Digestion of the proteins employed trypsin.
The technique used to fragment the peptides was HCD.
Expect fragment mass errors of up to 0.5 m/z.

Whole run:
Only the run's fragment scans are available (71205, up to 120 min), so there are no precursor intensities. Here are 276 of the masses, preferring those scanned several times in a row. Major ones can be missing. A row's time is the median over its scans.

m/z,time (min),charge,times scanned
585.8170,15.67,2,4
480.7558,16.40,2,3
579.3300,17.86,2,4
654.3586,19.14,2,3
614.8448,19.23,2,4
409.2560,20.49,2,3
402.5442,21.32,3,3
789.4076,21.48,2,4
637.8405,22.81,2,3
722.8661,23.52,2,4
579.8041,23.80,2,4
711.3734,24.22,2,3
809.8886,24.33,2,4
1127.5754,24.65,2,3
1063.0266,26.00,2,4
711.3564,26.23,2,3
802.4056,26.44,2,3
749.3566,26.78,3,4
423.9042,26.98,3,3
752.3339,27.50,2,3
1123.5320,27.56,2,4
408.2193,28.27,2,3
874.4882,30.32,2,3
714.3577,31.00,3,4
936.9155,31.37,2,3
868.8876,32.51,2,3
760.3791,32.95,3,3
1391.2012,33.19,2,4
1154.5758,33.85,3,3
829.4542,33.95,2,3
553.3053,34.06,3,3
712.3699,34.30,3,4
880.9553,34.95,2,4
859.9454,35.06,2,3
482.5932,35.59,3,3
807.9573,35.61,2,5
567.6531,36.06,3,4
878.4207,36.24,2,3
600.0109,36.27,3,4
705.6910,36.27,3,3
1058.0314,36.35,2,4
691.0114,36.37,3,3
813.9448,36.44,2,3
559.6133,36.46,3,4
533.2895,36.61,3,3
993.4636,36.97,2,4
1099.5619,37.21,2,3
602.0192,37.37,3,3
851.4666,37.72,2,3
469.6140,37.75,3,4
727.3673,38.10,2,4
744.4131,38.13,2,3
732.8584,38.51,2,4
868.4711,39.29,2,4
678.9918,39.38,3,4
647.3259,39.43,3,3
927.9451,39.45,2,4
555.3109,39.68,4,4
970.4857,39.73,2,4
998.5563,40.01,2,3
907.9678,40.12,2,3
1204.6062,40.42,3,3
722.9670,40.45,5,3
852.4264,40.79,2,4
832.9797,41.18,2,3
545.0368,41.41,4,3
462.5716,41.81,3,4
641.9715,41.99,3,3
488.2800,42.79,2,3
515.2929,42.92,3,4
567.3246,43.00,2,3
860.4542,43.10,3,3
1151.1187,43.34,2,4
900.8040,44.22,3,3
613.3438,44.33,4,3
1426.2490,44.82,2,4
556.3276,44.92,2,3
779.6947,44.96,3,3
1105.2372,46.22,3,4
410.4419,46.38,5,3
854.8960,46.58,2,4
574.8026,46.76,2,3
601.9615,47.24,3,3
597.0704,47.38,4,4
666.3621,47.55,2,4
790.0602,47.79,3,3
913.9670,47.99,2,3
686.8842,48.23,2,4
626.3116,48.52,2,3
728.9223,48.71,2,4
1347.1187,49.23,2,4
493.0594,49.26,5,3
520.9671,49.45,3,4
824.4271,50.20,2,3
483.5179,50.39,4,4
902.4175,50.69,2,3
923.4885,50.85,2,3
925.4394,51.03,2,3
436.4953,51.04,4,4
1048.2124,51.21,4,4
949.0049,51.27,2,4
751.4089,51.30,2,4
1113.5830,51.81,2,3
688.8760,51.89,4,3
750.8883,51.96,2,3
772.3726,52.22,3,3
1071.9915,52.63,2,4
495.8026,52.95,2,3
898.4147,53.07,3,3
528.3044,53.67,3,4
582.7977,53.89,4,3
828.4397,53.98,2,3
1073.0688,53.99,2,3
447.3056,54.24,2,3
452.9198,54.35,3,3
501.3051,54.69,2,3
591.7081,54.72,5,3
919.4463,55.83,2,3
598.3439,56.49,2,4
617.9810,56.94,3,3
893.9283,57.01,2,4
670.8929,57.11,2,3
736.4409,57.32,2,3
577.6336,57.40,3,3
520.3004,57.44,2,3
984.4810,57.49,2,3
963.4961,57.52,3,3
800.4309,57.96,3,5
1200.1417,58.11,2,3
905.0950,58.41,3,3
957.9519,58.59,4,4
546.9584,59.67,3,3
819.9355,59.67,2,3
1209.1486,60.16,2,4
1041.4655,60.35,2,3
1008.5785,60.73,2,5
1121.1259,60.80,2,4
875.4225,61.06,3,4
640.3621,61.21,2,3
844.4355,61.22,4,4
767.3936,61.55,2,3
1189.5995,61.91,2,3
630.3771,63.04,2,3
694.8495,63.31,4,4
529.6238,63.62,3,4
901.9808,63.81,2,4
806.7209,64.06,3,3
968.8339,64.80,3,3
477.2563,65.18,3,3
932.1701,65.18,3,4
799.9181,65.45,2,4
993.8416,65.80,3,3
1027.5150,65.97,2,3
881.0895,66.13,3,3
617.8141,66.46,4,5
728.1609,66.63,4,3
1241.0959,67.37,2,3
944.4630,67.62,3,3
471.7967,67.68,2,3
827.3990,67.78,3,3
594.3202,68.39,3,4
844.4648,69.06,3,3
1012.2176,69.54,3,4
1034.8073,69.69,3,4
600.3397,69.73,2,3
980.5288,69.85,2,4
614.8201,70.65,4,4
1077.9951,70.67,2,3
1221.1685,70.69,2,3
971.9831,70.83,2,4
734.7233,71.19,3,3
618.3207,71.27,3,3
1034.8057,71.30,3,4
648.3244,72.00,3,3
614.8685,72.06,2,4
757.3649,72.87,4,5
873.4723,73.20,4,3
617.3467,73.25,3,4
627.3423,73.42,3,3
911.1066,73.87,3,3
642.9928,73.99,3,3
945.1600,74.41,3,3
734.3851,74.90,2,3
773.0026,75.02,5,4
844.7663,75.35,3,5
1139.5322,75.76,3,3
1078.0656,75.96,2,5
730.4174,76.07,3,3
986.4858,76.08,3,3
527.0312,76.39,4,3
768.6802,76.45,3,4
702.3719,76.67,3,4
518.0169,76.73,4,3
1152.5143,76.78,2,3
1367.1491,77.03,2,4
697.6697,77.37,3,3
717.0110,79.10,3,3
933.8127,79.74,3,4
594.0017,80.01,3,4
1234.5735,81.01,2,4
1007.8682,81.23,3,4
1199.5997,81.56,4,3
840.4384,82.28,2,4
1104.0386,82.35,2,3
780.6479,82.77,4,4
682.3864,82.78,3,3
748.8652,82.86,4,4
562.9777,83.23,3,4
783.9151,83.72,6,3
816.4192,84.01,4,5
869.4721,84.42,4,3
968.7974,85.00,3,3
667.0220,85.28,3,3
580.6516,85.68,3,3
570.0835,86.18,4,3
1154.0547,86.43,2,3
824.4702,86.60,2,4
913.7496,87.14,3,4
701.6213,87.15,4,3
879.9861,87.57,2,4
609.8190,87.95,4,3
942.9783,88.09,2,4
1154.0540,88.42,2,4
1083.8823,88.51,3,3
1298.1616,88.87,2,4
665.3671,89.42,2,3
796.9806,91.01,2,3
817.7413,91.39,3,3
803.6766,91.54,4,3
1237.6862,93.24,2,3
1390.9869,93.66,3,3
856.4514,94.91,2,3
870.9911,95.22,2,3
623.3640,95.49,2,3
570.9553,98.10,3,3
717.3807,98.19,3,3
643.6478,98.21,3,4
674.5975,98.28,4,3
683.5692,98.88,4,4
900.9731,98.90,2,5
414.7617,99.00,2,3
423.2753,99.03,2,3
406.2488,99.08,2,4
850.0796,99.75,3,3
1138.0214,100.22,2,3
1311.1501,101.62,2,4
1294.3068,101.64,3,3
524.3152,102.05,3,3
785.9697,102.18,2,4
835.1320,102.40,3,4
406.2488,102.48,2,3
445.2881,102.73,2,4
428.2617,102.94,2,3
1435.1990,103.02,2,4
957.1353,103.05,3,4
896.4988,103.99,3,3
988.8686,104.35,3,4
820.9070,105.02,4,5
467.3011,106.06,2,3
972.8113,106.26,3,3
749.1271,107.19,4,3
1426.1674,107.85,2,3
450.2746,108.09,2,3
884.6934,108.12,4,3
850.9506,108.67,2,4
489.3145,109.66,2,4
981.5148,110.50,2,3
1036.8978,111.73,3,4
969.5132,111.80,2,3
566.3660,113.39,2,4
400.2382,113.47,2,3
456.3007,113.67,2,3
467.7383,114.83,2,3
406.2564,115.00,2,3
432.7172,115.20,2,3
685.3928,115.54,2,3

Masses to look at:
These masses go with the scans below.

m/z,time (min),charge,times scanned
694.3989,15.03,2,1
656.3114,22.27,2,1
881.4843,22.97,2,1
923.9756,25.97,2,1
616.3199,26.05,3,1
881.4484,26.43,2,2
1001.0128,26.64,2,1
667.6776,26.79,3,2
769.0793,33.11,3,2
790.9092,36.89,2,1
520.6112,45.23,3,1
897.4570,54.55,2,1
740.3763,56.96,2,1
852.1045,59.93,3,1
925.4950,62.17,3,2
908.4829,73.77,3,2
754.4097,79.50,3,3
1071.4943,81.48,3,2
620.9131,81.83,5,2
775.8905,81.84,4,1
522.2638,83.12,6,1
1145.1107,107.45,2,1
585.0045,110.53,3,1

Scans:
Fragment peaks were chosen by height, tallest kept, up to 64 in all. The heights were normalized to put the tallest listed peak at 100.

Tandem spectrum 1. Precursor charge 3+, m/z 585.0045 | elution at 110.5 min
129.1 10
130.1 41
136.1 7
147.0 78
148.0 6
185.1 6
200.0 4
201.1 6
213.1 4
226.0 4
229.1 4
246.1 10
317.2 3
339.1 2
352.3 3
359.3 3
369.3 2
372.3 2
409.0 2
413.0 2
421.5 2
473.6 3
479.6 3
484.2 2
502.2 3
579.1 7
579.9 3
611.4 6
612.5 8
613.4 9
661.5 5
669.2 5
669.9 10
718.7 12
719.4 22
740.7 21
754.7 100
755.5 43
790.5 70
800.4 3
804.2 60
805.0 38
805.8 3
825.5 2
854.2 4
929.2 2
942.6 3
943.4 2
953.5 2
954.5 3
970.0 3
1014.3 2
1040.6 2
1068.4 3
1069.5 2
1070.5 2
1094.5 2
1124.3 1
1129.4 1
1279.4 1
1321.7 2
Ion assignments: y1-H2O (129.1), y1-NH3 (130.1), y1 (147.0), b2 (213.1), y2-NH3 (229.1), y2 (246.1), y3 (317.2), b3-NH3 (352.3), b3 (369.3), b7++ (413.0), precursor-H2O+++ (579.1), b5 (611.4), b12++ (718.7), b13++ (754.7), y7 (800.4), b14++ (804.2), b8 (953.5), b9 (1068.4), b9 isotope (1069.5)
Sequence: VIRLEVNEDRIVAVQ - 99%

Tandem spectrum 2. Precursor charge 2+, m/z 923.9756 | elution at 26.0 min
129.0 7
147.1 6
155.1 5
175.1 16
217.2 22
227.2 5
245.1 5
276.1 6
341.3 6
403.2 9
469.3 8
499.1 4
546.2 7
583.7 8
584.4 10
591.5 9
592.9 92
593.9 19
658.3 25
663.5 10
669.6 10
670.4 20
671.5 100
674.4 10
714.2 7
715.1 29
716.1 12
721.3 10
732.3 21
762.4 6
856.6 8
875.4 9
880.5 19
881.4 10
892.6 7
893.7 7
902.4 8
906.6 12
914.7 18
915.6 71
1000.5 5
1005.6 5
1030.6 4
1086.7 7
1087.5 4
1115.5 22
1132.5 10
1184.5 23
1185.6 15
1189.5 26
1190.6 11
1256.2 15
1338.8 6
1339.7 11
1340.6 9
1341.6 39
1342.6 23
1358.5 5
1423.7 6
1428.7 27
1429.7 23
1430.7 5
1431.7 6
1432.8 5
Ion assignments: a1 (129.0), y1 (175.1), y4-H2O (469.3), b6 (658.3), y6 (732.3), b9 (1000.5), a10 (1087.5), b10 (1115.5), y10 (1189.5), y10 isotope (1190.6), b13 (1431.7), b13 isotope (1432.8)
Sequence: RETGVDLTKDNMALQR - 90%

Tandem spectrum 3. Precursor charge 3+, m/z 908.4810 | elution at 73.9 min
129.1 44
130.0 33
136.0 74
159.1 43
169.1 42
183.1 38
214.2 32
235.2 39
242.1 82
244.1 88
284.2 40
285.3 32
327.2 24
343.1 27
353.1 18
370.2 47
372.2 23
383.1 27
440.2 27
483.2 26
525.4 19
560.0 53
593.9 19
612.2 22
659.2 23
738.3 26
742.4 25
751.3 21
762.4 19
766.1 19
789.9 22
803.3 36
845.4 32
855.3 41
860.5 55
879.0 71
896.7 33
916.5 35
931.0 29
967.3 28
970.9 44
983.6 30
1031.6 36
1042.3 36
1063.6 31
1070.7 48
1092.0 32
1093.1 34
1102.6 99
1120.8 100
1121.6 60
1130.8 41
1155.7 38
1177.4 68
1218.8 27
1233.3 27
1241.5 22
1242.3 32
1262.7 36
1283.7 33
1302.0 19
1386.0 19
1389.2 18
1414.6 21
Ion assignments: y1-H2O (129.1), a2 (214.2), b2 (242.1), y2 (244.1), y3 (343.1), b3-NH3 (353.1), b3 (370.2), b4 (483.2), b15-H2O++ (751.3), y15++ (879.0), b10 (967.3), y17++ (970.9), y22++ or b12 (1177.4), y23++ (1241.5)
Sequence: LQQLGGGEAIPLEGREEN[Deamidated]IVFEVPK - 65% / another sequence or form - 35%

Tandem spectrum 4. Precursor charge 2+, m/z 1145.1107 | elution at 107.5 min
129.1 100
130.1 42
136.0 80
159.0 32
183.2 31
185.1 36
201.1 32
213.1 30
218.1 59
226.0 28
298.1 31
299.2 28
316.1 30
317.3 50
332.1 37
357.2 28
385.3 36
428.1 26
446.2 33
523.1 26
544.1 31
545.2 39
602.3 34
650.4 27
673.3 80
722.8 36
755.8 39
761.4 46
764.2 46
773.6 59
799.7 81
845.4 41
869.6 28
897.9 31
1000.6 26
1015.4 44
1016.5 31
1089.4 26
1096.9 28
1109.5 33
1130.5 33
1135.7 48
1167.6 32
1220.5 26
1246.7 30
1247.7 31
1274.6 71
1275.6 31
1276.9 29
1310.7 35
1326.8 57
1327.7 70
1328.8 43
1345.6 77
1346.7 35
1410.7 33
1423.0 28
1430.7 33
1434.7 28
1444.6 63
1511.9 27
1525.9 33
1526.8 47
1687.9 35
Ion assignments: y1-H2O (129.1), y2 (218.1), y3 (317.3), y4-H2O (428.1), y4 (446.2), y5 (545.2), y6 (602.3), y7 (673.3), b14++ (722.8), b15++ (773.6), y9 (845.4), y11 (1015.4), y11 isotope (1016.5), y12 (1130.5), precursor-H2O++ (1135.7), b12 (1274.6), b12 isotope (1275.6), b13 (1345.6), b13 isotope (1346.7), b14 (1444.6), b17 (1687.9)
Sequence: [Formyl]-LFGSIGTRDIADAVTAAGVEVAK - 50% / LFGS[Formyl]IGTRDIADAVTAAGVEVAK - 20% / LFGSIGT[Formyl]RDIADAVTAAGVEVAK - 15% / another sequence or form - 15%
Same sequence; the site is what is uncertain.

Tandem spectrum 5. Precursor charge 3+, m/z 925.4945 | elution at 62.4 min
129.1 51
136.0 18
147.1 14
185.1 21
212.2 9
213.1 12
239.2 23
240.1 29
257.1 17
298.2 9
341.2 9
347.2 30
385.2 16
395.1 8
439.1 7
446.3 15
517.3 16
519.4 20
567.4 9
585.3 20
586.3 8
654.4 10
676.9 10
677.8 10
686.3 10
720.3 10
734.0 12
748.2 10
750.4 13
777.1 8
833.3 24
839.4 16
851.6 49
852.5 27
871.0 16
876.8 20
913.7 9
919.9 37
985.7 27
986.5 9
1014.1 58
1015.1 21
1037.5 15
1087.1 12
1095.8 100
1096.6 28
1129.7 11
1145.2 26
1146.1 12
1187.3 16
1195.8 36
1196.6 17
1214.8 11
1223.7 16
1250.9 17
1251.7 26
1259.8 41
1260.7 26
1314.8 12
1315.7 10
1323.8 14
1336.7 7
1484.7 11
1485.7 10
Ion assignments: y1-H2O or b2++ (129.1), imm(Y) (136.0), y1 (147.1), b2-H2O (239.2), b2-NH3 (240.1), b2 (257.1), y3 (347.2), b3 (385.2), y4 (446.3), y5 (517.3), y9++ (519.4), b5 (585.3), b5 isotope (586.3), y6 (654.4), b12++ or a6 (720.3), b6 (748.2), y13++ or y7-NH3 (750.4), b22+++ (839.4), y17++ (985.7), y18++ (1014.1), y9 (1037.5), y19++ (1095.8), b19++ (1129.7), y20++ (1145.2), y21++ (1195.8), b21++ (1214.8), y11 (1223.7), y22++ (1259.8), b23++ or y23-H2O++ (1314.8), y23++ (1323.8), y12 (1336.7)
Sequence: KQQTVYGPLMEYIADNRIHAVSIK - 99%

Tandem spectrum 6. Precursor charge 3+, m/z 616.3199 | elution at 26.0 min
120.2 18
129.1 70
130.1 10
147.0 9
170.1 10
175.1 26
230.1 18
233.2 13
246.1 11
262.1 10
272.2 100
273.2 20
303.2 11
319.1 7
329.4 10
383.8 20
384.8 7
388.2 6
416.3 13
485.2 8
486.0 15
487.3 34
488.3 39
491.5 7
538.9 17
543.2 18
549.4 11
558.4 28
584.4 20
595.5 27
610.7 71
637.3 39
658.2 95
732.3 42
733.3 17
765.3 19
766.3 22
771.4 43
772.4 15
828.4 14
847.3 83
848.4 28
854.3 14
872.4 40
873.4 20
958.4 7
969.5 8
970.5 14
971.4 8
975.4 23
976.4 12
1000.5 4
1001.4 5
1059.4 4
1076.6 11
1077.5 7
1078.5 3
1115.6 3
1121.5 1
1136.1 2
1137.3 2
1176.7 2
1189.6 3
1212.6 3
Same neutral mass as scan 2, at another charge and at about the same time. The peaks in common include that scan's b6, b9, b10, y1, y6 and y10.
Ion assignments: a1 (129.1), y1 (175.1), b5++ (272.2), y2 (303.2), y3 (416.3), y4 (487.3), y8++ (488.3), y9++ (538.9), b5 (543.2), b10-H2O++ (549.4), y10++ (595.5), b6 (658.2), y6 (732.3), y6 isotope (733.3), b7 (771.4), b7 isotope (772.4), b15-NH3++ or b15-H2O++ (828.4), y7 (847.3), y7 isotope (848.4), b8 (872.4), b8 isotope (873.4), y8-NH3 (958.4), y8 (975.4), y8 isotope (976.4), b9 (1000.5), y9-NH3 (1059.4), y9 (1076.6), y9 isotope (1077.5), b10 (1115.6), y10 (1189.6), b11-NH3 (1212.6)
Sequence: RETGVDLTKDNMALQR - 99%

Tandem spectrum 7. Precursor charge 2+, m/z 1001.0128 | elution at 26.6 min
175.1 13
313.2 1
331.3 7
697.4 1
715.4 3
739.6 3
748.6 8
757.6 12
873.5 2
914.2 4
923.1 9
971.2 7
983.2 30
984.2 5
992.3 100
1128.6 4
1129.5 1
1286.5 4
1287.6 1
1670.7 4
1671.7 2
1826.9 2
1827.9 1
Ion assignments: y1 (175.1), y2-H2O (313.2), y2 (331.3), y5-H2O (697.4), y5 (715.4), y12-H2O++ (748.6), y12++ (757.6), b15++ (914.2), precursor-H2O++ (992.3), b11 (1286.5), b11 isotope (1287.6), b14 (1670.7), b14 isotope (1671.7), b15 (1826.9), b15 isotope (1827.9)
Sequence: MQIDSKPEELDRLDRR - 90%

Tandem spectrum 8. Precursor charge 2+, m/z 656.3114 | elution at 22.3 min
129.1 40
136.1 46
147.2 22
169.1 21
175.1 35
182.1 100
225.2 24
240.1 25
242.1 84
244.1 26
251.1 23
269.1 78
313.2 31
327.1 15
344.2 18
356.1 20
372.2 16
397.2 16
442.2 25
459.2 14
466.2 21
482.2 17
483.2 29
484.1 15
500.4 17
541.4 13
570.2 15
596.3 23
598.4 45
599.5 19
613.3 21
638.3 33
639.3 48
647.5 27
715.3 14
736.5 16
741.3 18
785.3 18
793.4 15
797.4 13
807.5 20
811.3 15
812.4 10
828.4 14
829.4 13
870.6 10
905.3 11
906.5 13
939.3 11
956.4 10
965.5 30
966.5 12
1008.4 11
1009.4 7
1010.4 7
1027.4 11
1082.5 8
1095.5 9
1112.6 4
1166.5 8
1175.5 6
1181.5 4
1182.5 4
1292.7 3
Ion assignments: imm(Y) (136.1), y1 (182.1), b2-NH3 (225.2), b2 (242.1), y2-H2O (251.1), y2 (269.1), b3 (313.2), y3 (356.1), b4 (442.2), y4-H2O (466.2), y4 (484.1), y8++ (500.4), b5-NH3 (596.3), b5 (613.3), precursor-H2O++ (647.5), b7-NH3 (811.3), b7-NH3 isotope (812.4), b7 (828.4), b8 (956.4), b10-H2O (1112.6), y10-NH3 (1181.5)
Sequence: IQAEK[Carbamyl]SQQSSY - 90%

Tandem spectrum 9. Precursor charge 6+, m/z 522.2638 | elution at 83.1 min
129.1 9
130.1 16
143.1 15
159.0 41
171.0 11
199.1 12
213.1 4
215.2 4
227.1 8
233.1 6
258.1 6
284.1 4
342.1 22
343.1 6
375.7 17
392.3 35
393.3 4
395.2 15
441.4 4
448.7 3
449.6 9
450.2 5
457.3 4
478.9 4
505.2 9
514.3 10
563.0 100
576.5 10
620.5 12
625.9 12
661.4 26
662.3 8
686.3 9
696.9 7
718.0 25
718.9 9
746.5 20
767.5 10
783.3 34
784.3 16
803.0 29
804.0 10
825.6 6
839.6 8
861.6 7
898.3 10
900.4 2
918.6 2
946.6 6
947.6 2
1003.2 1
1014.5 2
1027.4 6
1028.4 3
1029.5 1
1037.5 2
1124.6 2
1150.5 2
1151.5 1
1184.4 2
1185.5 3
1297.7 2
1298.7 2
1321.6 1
Ion assignments: y1-H2O (129.1), y1-NH3 (130.1), a2 (143.1), imm(W) (159.0), b2 (171.0), b3 (284.1), y6++ (392.3), y7++ (449.6), y4-H2O (505.2), y8++ (514.3), y9++ (563.0), y10++ (620.5), y5 (686.3), b12++ (718.0), b13++ (767.5), y6 (783.3), y6 isotope (784.3), b14++ (803.0), y7 (898.3), y8 (1027.4), y8 isotope (1028.4), y9 (1124.6), b10 (1150.5), b10 isotope (1151.5), b11 (1297.7), b11 isotope (1298.7)
Sequence: IGLAEEIRHMFHVAWVDPEDPYK[Formyl]GYK - 60% / another sequence or form - 40%

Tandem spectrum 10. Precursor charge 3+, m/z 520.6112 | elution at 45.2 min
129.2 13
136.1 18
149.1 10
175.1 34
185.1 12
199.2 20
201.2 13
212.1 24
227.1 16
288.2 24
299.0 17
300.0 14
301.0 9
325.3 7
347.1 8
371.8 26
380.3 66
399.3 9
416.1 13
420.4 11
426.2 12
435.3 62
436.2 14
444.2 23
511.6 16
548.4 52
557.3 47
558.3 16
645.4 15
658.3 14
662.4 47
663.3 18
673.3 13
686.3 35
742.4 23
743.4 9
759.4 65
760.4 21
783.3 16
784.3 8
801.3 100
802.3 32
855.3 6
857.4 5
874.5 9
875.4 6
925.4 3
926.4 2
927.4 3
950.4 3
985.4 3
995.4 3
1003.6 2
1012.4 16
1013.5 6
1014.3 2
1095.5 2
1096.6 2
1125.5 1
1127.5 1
Ion assignments: y1 (175.1), y2 (288.2), y6++ (380.3), b4-H2O (426.2), y3 (435.3), y3 isotope (436.2), b4 (444.2), y4 (548.4), b5 (557.3), b5 isotope (558.3), y5-NH3 (645.4), y5 (662.4), y5 isotope (663.3), b6 (686.3), y6-NH3 (742.4), y6-NH3 isotope (743.4), y6 (759.4), y6 isotope (760.4), b7-H2O (783.3), b7-H2O isotope (784.3), b7 (801.3), b7 isotope (802.3), y7-NH3 (857.4), y7 (874.5), y7 isotope (875.4), y8-H2O (985.4), b9-NH3 (995.4), y8 (1003.6), b9 (1012.4), b9 isotope (1013.5), b10 (1125.5)
Sequence: ERGTLEDPNLFIR - 99%

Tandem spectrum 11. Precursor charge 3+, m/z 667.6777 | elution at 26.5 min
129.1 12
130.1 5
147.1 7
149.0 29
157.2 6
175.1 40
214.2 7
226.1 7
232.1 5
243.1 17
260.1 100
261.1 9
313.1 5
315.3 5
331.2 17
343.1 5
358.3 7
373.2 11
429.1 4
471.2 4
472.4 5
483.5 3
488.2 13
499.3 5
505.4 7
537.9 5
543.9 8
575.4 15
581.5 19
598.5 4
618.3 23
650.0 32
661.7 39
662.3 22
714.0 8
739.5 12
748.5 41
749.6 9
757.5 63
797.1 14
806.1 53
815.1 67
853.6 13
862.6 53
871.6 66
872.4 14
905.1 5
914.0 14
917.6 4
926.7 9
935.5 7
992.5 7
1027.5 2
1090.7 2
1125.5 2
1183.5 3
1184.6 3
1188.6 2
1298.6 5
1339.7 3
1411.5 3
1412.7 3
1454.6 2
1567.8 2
Same neutral mass as scan 7, at another charge and at about the same time. The peaks in common include scan 7's b15++, y1, y2 and y12++.
Ion assignments: y1 (175.1), a2 (232.1), b2-NH3 (243.1), b2 (260.1), y2-H2O (313.1), y2 (331.2), b3 (373.2), y3-NH3 (429.1), b4-NH3 (471.2), y7++ (472.4), b4 (488.2), y12+++ (505.4), y14-H2O+++ or b5 (575.4), y14+++ (581.5), y15-H2O+++ or y15-NH3+++ (618.3), y10++ (650.0), precursor-H2O+++ (661.7), y11++ (714.0), y12-H2O++ (748.5), y12++ (757.5), y13-H2O++ (806.1), y13++ (815.1), y14-H2O++ (862.6), y14++ (871.6), b15-H2O++ (905.1), b15++ (914.0), y15-H2O++ (926.7), y15++ (935.5), y10 (1298.6)
Sequence: MQIDSKPEELDRLDRR - 99%

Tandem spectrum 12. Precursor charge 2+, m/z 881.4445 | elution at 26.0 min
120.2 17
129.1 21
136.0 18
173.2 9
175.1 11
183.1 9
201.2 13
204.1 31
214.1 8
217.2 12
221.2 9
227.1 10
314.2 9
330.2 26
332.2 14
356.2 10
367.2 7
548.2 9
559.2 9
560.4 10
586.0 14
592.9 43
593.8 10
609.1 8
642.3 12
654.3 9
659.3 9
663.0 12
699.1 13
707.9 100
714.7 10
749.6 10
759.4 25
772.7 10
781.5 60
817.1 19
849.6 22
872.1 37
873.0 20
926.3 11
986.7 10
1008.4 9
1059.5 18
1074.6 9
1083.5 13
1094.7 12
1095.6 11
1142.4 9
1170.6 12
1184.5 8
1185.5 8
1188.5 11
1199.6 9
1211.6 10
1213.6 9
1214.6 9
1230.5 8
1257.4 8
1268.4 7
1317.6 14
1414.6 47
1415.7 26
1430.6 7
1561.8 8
Ion assignments: imm(F) (120.2), y1-H2O (129.1), imm(Y) (136.0), a2 (173.2), b2-H2O (183.1), b2 (201.2), y2 (204.1), y3-H2O (314.2), b3-H2O (330.2), y3 (332.2), y5 (559.2), y11++ or b11++ (659.3), y12++ (707.9), y7 (759.4), y13++ (781.5), precursor-H2O++ (872.1), y9 (1059.5), y10-H2O (1170.6), b10-H2O (1185.5), y10 (1188.5), b11 or y11 (1317.6), y12 (1414.6), y12 isotope (1415.7), b12 (1430.6), y13 (1561.8)
Sequence: VTFPEEYHAENLKGK - 99%

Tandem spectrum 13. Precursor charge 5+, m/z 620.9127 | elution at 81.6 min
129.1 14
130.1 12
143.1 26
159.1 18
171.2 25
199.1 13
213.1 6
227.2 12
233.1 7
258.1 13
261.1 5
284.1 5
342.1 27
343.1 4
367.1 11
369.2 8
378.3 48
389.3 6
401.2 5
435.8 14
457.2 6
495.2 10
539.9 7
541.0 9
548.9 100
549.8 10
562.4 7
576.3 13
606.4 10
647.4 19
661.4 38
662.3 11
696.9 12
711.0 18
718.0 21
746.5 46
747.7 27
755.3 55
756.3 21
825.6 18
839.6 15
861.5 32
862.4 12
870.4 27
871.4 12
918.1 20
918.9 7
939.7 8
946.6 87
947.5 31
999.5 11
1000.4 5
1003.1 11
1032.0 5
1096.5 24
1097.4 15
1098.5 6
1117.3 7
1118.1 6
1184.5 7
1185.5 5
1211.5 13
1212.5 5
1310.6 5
Ion assignments: y1-H2O (129.1), a2 (143.1), imm(W) (159.1), b2 (171.2), b3 (284.1), y3 (367.1), y6++ (378.3), y7++ (435.8), y4 (495.2), y9++ (548.9), y10++ (606.4), b12++ (718.0), y6 (755.3), y6 isotope (756.3), y7 (870.4), y7 isotope (871.4), y8 (999.5), y8 isotope (1000.4), b17++ (1003.1), y9 (1096.5), y9 isotope (1097.4), y10 (1211.5), y10 isotope (1212.5), y11 (1310.6)
Sequence: IGLAEEIRHMFHVAWVDPEDPYKGYK - 90%

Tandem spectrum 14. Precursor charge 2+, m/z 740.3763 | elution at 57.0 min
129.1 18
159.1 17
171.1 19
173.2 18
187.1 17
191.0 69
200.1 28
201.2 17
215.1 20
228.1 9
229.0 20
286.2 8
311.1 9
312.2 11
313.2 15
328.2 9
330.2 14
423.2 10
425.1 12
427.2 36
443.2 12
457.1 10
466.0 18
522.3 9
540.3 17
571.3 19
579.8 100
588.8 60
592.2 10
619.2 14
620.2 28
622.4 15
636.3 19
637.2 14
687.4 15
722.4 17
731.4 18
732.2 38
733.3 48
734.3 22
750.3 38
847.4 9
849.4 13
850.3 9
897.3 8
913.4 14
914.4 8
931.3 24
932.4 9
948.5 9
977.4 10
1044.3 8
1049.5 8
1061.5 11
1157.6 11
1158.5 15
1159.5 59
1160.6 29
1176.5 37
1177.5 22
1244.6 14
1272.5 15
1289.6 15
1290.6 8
Ion assignments: y2-H2O (173.2), y2 (191.0), b2 (200.1), y3-H2O (286.2), b3-NH3 (311.1), b3 (328.2), b4-H2O (425.1), b4 (443.2), b11++ (588.8), b6-H2O (619.2), b6-NH3 (620.2), precursor-H2O++ (731.4), b7-NH3 (733.3), b7-NH3 isotope (734.3), b7 (750.3), b8 (847.4), b9-NH3 (931.3), b9-NH3 isotope (932.4), b9 (948.5), b10-NH3 (1044.3), b10 (1061.5), b11-H2O (1158.5), b11-NH3 (1159.5), b11-NH3 isotope (1160.6), b11 (1176.5), b11 isotope (1177.5), b12 (1289.6), b12 isotope (1290.6)
Sequence: QAQDGHLPTLDLTA - 99%

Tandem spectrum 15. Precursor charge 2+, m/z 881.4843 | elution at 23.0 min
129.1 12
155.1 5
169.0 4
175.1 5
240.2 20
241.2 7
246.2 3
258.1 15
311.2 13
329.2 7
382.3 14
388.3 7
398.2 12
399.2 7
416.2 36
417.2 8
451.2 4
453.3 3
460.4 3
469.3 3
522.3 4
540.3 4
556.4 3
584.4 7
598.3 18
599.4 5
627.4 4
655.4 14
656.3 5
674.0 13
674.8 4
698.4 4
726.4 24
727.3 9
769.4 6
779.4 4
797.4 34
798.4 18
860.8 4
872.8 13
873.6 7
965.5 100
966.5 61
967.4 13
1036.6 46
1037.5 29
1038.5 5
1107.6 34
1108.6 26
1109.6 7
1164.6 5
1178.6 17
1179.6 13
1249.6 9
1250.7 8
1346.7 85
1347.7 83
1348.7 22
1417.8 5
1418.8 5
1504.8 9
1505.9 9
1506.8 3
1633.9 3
Ion assignments: y1 (175.1), b2-H2O (240.2), y2 (246.2), b2 (258.1), a4 (388.3), b4-H2O (398.2), b4 (416.2), b4 isotope (417.2), a6 (556.4), b6 (584.4), y6 (598.3), y6 isotope (599.4), a7 (627.4), b7 (655.4), b7 isotope (656.3), y15++ (674.0), a8 (698.4), b8 or y7 (726.4), a9 (769.4), y8 or b9 (797.4), precursor-H2O++ (872.8), y10 (965.5), y10 isotope (966.5), y11 (1036.6), y11 isotope (1037.5), y12 (1107.6), y12 isotope (1108.6), b13 (1164.6), y13 (1178.6), y13 isotope (1179.6), y14 (1249.6), y14 isotope (1250.7), y15 (1346.7), y15 isotope (1347.7), y17 (1504.8), y17 isotope (1505.9), y18 (1633.9)
Sequence: KESAPAAAAPAAQPALAAR - 99%

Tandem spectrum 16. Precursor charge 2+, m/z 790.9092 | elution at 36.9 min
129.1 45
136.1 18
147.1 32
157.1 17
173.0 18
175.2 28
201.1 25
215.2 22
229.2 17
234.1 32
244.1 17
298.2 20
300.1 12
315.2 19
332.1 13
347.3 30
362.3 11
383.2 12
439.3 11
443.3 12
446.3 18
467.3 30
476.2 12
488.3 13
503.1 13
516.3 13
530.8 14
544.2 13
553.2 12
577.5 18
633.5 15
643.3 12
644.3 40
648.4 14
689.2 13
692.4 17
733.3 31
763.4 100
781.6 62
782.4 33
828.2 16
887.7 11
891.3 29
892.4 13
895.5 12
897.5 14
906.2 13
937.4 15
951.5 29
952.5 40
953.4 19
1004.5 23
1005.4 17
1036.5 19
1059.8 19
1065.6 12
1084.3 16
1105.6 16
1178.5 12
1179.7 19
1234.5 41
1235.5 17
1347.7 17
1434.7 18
Ion assignments: a1 (129.1), y1 (147.1), y2 (234.1), y3 (347.3), b8++ (446.3), y4 (476.2), b4-H2O (488.3), b10++ (553.2), precursor-H2O++ (781.6), b8 (891.3), b8 isotope (892.4), y9 or b9 (1004.5), b10 (1105.6), b11 (1234.5), b11 isotope (1235.5), b12 (1347.7), b13 (1434.7)
Sequence: RMAFAEQGITELSK - 99%

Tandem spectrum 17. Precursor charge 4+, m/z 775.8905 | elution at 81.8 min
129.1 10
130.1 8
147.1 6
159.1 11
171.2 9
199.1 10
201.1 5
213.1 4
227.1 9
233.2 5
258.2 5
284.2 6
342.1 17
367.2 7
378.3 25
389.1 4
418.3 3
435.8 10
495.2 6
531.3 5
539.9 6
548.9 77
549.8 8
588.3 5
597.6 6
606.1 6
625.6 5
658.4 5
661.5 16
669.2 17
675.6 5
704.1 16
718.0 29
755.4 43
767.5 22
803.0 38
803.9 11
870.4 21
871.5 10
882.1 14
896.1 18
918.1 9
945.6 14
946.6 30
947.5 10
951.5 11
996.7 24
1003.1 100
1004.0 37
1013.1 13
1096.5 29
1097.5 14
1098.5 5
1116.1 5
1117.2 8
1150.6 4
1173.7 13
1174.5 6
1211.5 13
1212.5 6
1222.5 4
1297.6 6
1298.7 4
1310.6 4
Same neutral mass as scan 13, at another charge and at about the same time. The peaks in common include scan 13's y6++, y7, y7++, y9, y9++, y10, y10++ and y11.
Ion assignments: y1-H2O (129.1), y1 (147.1), imm(W) (159.1), b2 (171.2), b3 (284.2), y3 (367.2), y6++ (378.3), y7++ (435.8), y4 (495.2), y9++ (548.9), y10++ (606.1), y5 (658.4), b17+++ (669.2), b12++ (718.0), y6 (755.4), b13++ (767.5), b14++ (803.0), y7 (870.4), y7 isotope (871.5), b15++ (896.1), b16++ (945.6), y25+++ (996.7), b17++ (1003.1), y9 (1096.5), y9 isotope (1097.5), b19++ (1116.1), b10 (1150.6), b20++ (1173.7), y10 (1211.5), y10 isotope (1212.5), b21++ (1222.5), b11 (1297.6), b11 isotope (1298.7), y11 (1310.6)
Sequence: IGLAEEIRHMFHVAWVDPEDPYKGYK - 99%

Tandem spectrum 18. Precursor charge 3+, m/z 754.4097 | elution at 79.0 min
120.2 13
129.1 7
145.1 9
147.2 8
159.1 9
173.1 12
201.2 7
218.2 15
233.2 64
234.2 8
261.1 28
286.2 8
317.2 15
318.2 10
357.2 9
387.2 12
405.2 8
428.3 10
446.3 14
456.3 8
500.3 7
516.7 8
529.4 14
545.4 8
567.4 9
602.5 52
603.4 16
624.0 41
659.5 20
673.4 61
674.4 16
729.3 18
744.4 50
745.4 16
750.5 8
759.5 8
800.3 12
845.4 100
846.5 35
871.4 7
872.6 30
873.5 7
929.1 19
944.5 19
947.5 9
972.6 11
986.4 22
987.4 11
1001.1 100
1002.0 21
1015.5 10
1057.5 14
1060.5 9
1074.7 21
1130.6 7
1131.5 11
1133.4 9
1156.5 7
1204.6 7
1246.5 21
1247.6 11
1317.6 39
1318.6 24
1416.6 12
Ion assignments: imm(F) (120.2), y1-H2O (129.1), y1 (147.2), y3++ (159.1), y2-NH3 (201.2), y2 (218.2), a2 (233.2), b2 (261.1), y3 (317.2), b4-H2O (387.2), b4 (405.2), y4-H2O (428.3), y4 (446.3), b5-H2O (500.3), y16+++ (529.4), y5 (545.4), y6 (602.5), y6 isotope (603.4), b12++ (624.0), b13++ (659.5), y7 (673.4), y7 isotope (674.4), y8 (744.4), y8 isotope (745.4), b15-H2O++ (750.5), b15++ (759.5), y9 (845.4), y9 isotope (846.5), y18++ (872.6), y19++ (929.1), y10 (944.5), b9 (947.5), y20++ (972.6), y21++ (1001.1), y11 (1015.5), b10 (1060.5), y22++ (1074.7), y12 (1130.6), b11 (1131.5), b12 (1246.5), b12 isotope (1247.6), b13 (1317.6), b13 isotope (1318.6), b14 (1416.6)
Sequence: LFGSIGTRDIADAVTAAGVEVAK - 99%

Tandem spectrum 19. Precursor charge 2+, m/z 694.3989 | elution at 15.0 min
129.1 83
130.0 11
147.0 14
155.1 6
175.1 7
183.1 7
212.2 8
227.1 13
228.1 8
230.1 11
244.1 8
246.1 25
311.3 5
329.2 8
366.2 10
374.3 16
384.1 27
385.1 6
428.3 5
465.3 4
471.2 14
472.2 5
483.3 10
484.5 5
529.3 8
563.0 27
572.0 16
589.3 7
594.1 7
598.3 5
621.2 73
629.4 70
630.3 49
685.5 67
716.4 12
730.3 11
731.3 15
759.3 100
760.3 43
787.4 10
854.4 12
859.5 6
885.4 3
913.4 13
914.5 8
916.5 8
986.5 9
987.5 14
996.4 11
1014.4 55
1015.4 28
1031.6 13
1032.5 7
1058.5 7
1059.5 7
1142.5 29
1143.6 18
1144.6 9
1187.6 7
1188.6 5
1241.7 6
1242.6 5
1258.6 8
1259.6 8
Ion assignments: y1-H2O (129.1), y1 (147.0), b2-NH3 (227.1), b2 (244.1), y2 (246.1), a3 (329.2), y3 (374.3), b4 (428.3), b5 (529.3), b12++ (621.2), y6 (629.4), precursor-H2O++ (685.5), b7 (759.3), b7 isotope (760.3), y8 (859.5), a9 (885.4), b9 (913.4), b9 isotope (914.5), b10-H2O (996.4), b10 (1014.4), b10 isotope (1015.4), y10 (1031.6), y10 isotope (1032.5), b11 (1142.5), b11 isotope (1143.6), y11 (1144.6), b12 (1241.7), b12 isotope (1242.6)
Sequence: SRIATTEPGTKVK - 99%

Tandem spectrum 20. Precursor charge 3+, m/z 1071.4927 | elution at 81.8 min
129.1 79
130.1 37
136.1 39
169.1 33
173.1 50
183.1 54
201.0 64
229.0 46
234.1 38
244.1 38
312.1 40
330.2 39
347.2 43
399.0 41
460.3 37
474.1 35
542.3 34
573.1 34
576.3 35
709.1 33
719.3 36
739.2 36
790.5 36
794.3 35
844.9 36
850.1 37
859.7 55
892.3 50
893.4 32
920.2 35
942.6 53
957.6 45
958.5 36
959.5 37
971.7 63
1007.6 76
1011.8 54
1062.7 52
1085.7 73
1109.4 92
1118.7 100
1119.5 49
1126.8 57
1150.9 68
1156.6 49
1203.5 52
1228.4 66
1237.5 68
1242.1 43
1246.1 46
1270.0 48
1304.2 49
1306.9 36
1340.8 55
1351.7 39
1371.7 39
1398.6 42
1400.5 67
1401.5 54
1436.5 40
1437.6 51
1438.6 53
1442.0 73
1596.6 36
Ion assignments: none
Sequence: unassigned

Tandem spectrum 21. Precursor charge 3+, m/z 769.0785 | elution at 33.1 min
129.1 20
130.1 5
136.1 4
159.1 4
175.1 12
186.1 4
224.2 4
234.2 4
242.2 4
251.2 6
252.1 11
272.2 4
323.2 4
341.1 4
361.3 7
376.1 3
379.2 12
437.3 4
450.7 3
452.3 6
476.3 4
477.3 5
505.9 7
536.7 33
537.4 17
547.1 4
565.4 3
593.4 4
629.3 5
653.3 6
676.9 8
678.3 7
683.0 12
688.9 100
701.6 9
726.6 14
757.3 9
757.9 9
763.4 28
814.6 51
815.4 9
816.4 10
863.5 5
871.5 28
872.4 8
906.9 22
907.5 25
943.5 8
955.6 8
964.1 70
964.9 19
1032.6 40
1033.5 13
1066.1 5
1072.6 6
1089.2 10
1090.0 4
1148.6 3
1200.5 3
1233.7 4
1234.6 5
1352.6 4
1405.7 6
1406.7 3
Ion assignments: y1 (175.1), b2-H2O (224.2), b2 (242.2), b3-H2O (361.3), b3 (379.2), b4-NH3 (476.3), y9++ (536.7), y5-NH3 (629.3), b6 (678.3), y18+++ (688.9), y12++ (701.6), y19+++ (726.6), precursor-H2O+++ (763.4), y14++ (814.6), y15++ (871.5), y16++ (906.9), y17++ (964.1), y18++ (1032.6), b19++ (1066.1), y9 (1072.6), y19++ (1089.2), b11 (1233.7)
Sequence: KIHNANPELTDGQIQAMLRR - 99%

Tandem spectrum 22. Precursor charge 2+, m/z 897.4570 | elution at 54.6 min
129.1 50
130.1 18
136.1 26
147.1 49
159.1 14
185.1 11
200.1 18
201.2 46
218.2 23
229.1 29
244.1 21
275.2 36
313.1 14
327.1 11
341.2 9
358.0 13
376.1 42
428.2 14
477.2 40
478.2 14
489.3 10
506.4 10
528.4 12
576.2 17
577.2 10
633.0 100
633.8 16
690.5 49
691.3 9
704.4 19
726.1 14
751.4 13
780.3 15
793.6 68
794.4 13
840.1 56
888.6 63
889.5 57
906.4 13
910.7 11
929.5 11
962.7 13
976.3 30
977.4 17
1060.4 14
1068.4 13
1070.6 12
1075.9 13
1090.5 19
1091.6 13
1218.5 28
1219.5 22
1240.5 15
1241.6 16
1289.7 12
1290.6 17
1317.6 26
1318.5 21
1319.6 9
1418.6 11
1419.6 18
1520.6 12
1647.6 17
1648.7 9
Ion assignments: y1-H2O (129.1), imm(Y) (136.1), y1 (147.1), y2-H2O (200.1), a2 (201.2), y2 (218.2), b2 (229.1), y3 (275.2), y4 (376.1), y5 (477.2), y5 isotope (478.2), b9++ (489.3), y6 (576.2), y12++ (633.0), y13++ (690.5), y7 (704.4), y16++ (840.1), b8 (906.4), b10 (1090.5), b10 isotope (1091.6), b11 (1218.5), b11 isotope (1219.5), b12 (1317.6), b12 isotope (1318.5), b13 (1418.6), b16 (1647.6), b16 isotope (1648.7)
Sequence: DLAN[Deamidated]DGYRAIQVTTGAK - 95%

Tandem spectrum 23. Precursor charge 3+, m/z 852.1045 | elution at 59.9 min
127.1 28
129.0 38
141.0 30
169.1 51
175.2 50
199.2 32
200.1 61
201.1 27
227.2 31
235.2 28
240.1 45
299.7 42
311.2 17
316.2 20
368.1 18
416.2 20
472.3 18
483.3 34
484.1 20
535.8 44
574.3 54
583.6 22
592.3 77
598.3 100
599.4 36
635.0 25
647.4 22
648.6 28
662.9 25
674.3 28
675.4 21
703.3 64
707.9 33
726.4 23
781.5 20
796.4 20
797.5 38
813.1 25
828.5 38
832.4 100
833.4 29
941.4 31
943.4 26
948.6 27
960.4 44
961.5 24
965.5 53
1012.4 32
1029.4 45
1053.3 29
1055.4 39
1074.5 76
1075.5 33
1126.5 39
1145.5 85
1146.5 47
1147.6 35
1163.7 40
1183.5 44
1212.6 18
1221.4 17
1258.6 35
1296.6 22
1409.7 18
Ion assignments: y1 (175.2), b3 (316.2), y3 (416.2), y5 (574.3), b11++ (592.3), b12++ (648.6), y6 (703.3), y7 (832.4), y7 isotope (833.4), b9 (941.4), y8-NH3 (943.4), y8 (960.4), y8 isotope (961.5), b10 (1012.4), y9 (1074.5), y9 isotope (1075.5), y10 (1145.5), y10 isotope (1146.5), b11 (1183.5), y22-NH3++ or y22-H2O++ (1212.6), y22++ (1221.4), y11 (1258.6), b12 (1296.6), b13 (1409.7)
Sequence: ISDAAQAHFAK[Carbamyl]LLANQEEGTQIR - 90%

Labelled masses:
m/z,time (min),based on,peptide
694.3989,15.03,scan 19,SRIATTEPGTKVK
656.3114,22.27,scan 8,IQAEK[Carbamyl]SQQSSY
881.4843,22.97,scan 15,KESAPAAAAPAAQPALAAR
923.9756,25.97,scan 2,RETGVDLTKDNMALQR
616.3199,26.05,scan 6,RETGVDLTKDNMALQR
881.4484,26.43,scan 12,VTFPEEYHAENLKGK
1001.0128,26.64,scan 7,MQIDSKPEELDRLDRR
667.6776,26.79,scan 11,MQIDSKPEELDRLDRR
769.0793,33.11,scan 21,KIHNANPELTDGQIQAMLRR
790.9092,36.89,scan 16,RMAFAEQGITELSK
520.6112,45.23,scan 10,ERGTLEDPNLFIR
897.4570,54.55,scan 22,DLAN[Deamidated]DGYRAIQVTTGAK
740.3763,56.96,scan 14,QAQDGHLPTLDLTA
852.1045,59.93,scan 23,ISDAAQAHFAK[Carbamyl]LLANQEEGTQIR
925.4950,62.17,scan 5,KQQTVYGPLMEYIADNRIHAVSIK
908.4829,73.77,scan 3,LQQLGGGEAIPLEGREEN[Deamidated]IVFEVPK (uncertain)
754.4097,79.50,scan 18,LFGSIGTRDIADAVTAAGVEVAK
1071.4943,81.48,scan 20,no label
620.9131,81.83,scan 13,IGLAEEIRHMFHVAWVDPEDPYKGYK
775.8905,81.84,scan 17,IGLAEEIRHMFHVAWVDPEDPYKGYK
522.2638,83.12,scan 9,IGLAEEIRHMFHVAWVDPEDPYK[Formyl]GYK (uncertain)
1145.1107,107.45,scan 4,[Formyl]-LFGSIGTRDIADAVTAAGVEVAK (site uncertain)
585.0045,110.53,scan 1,VIRLEVNEDRIVAVQ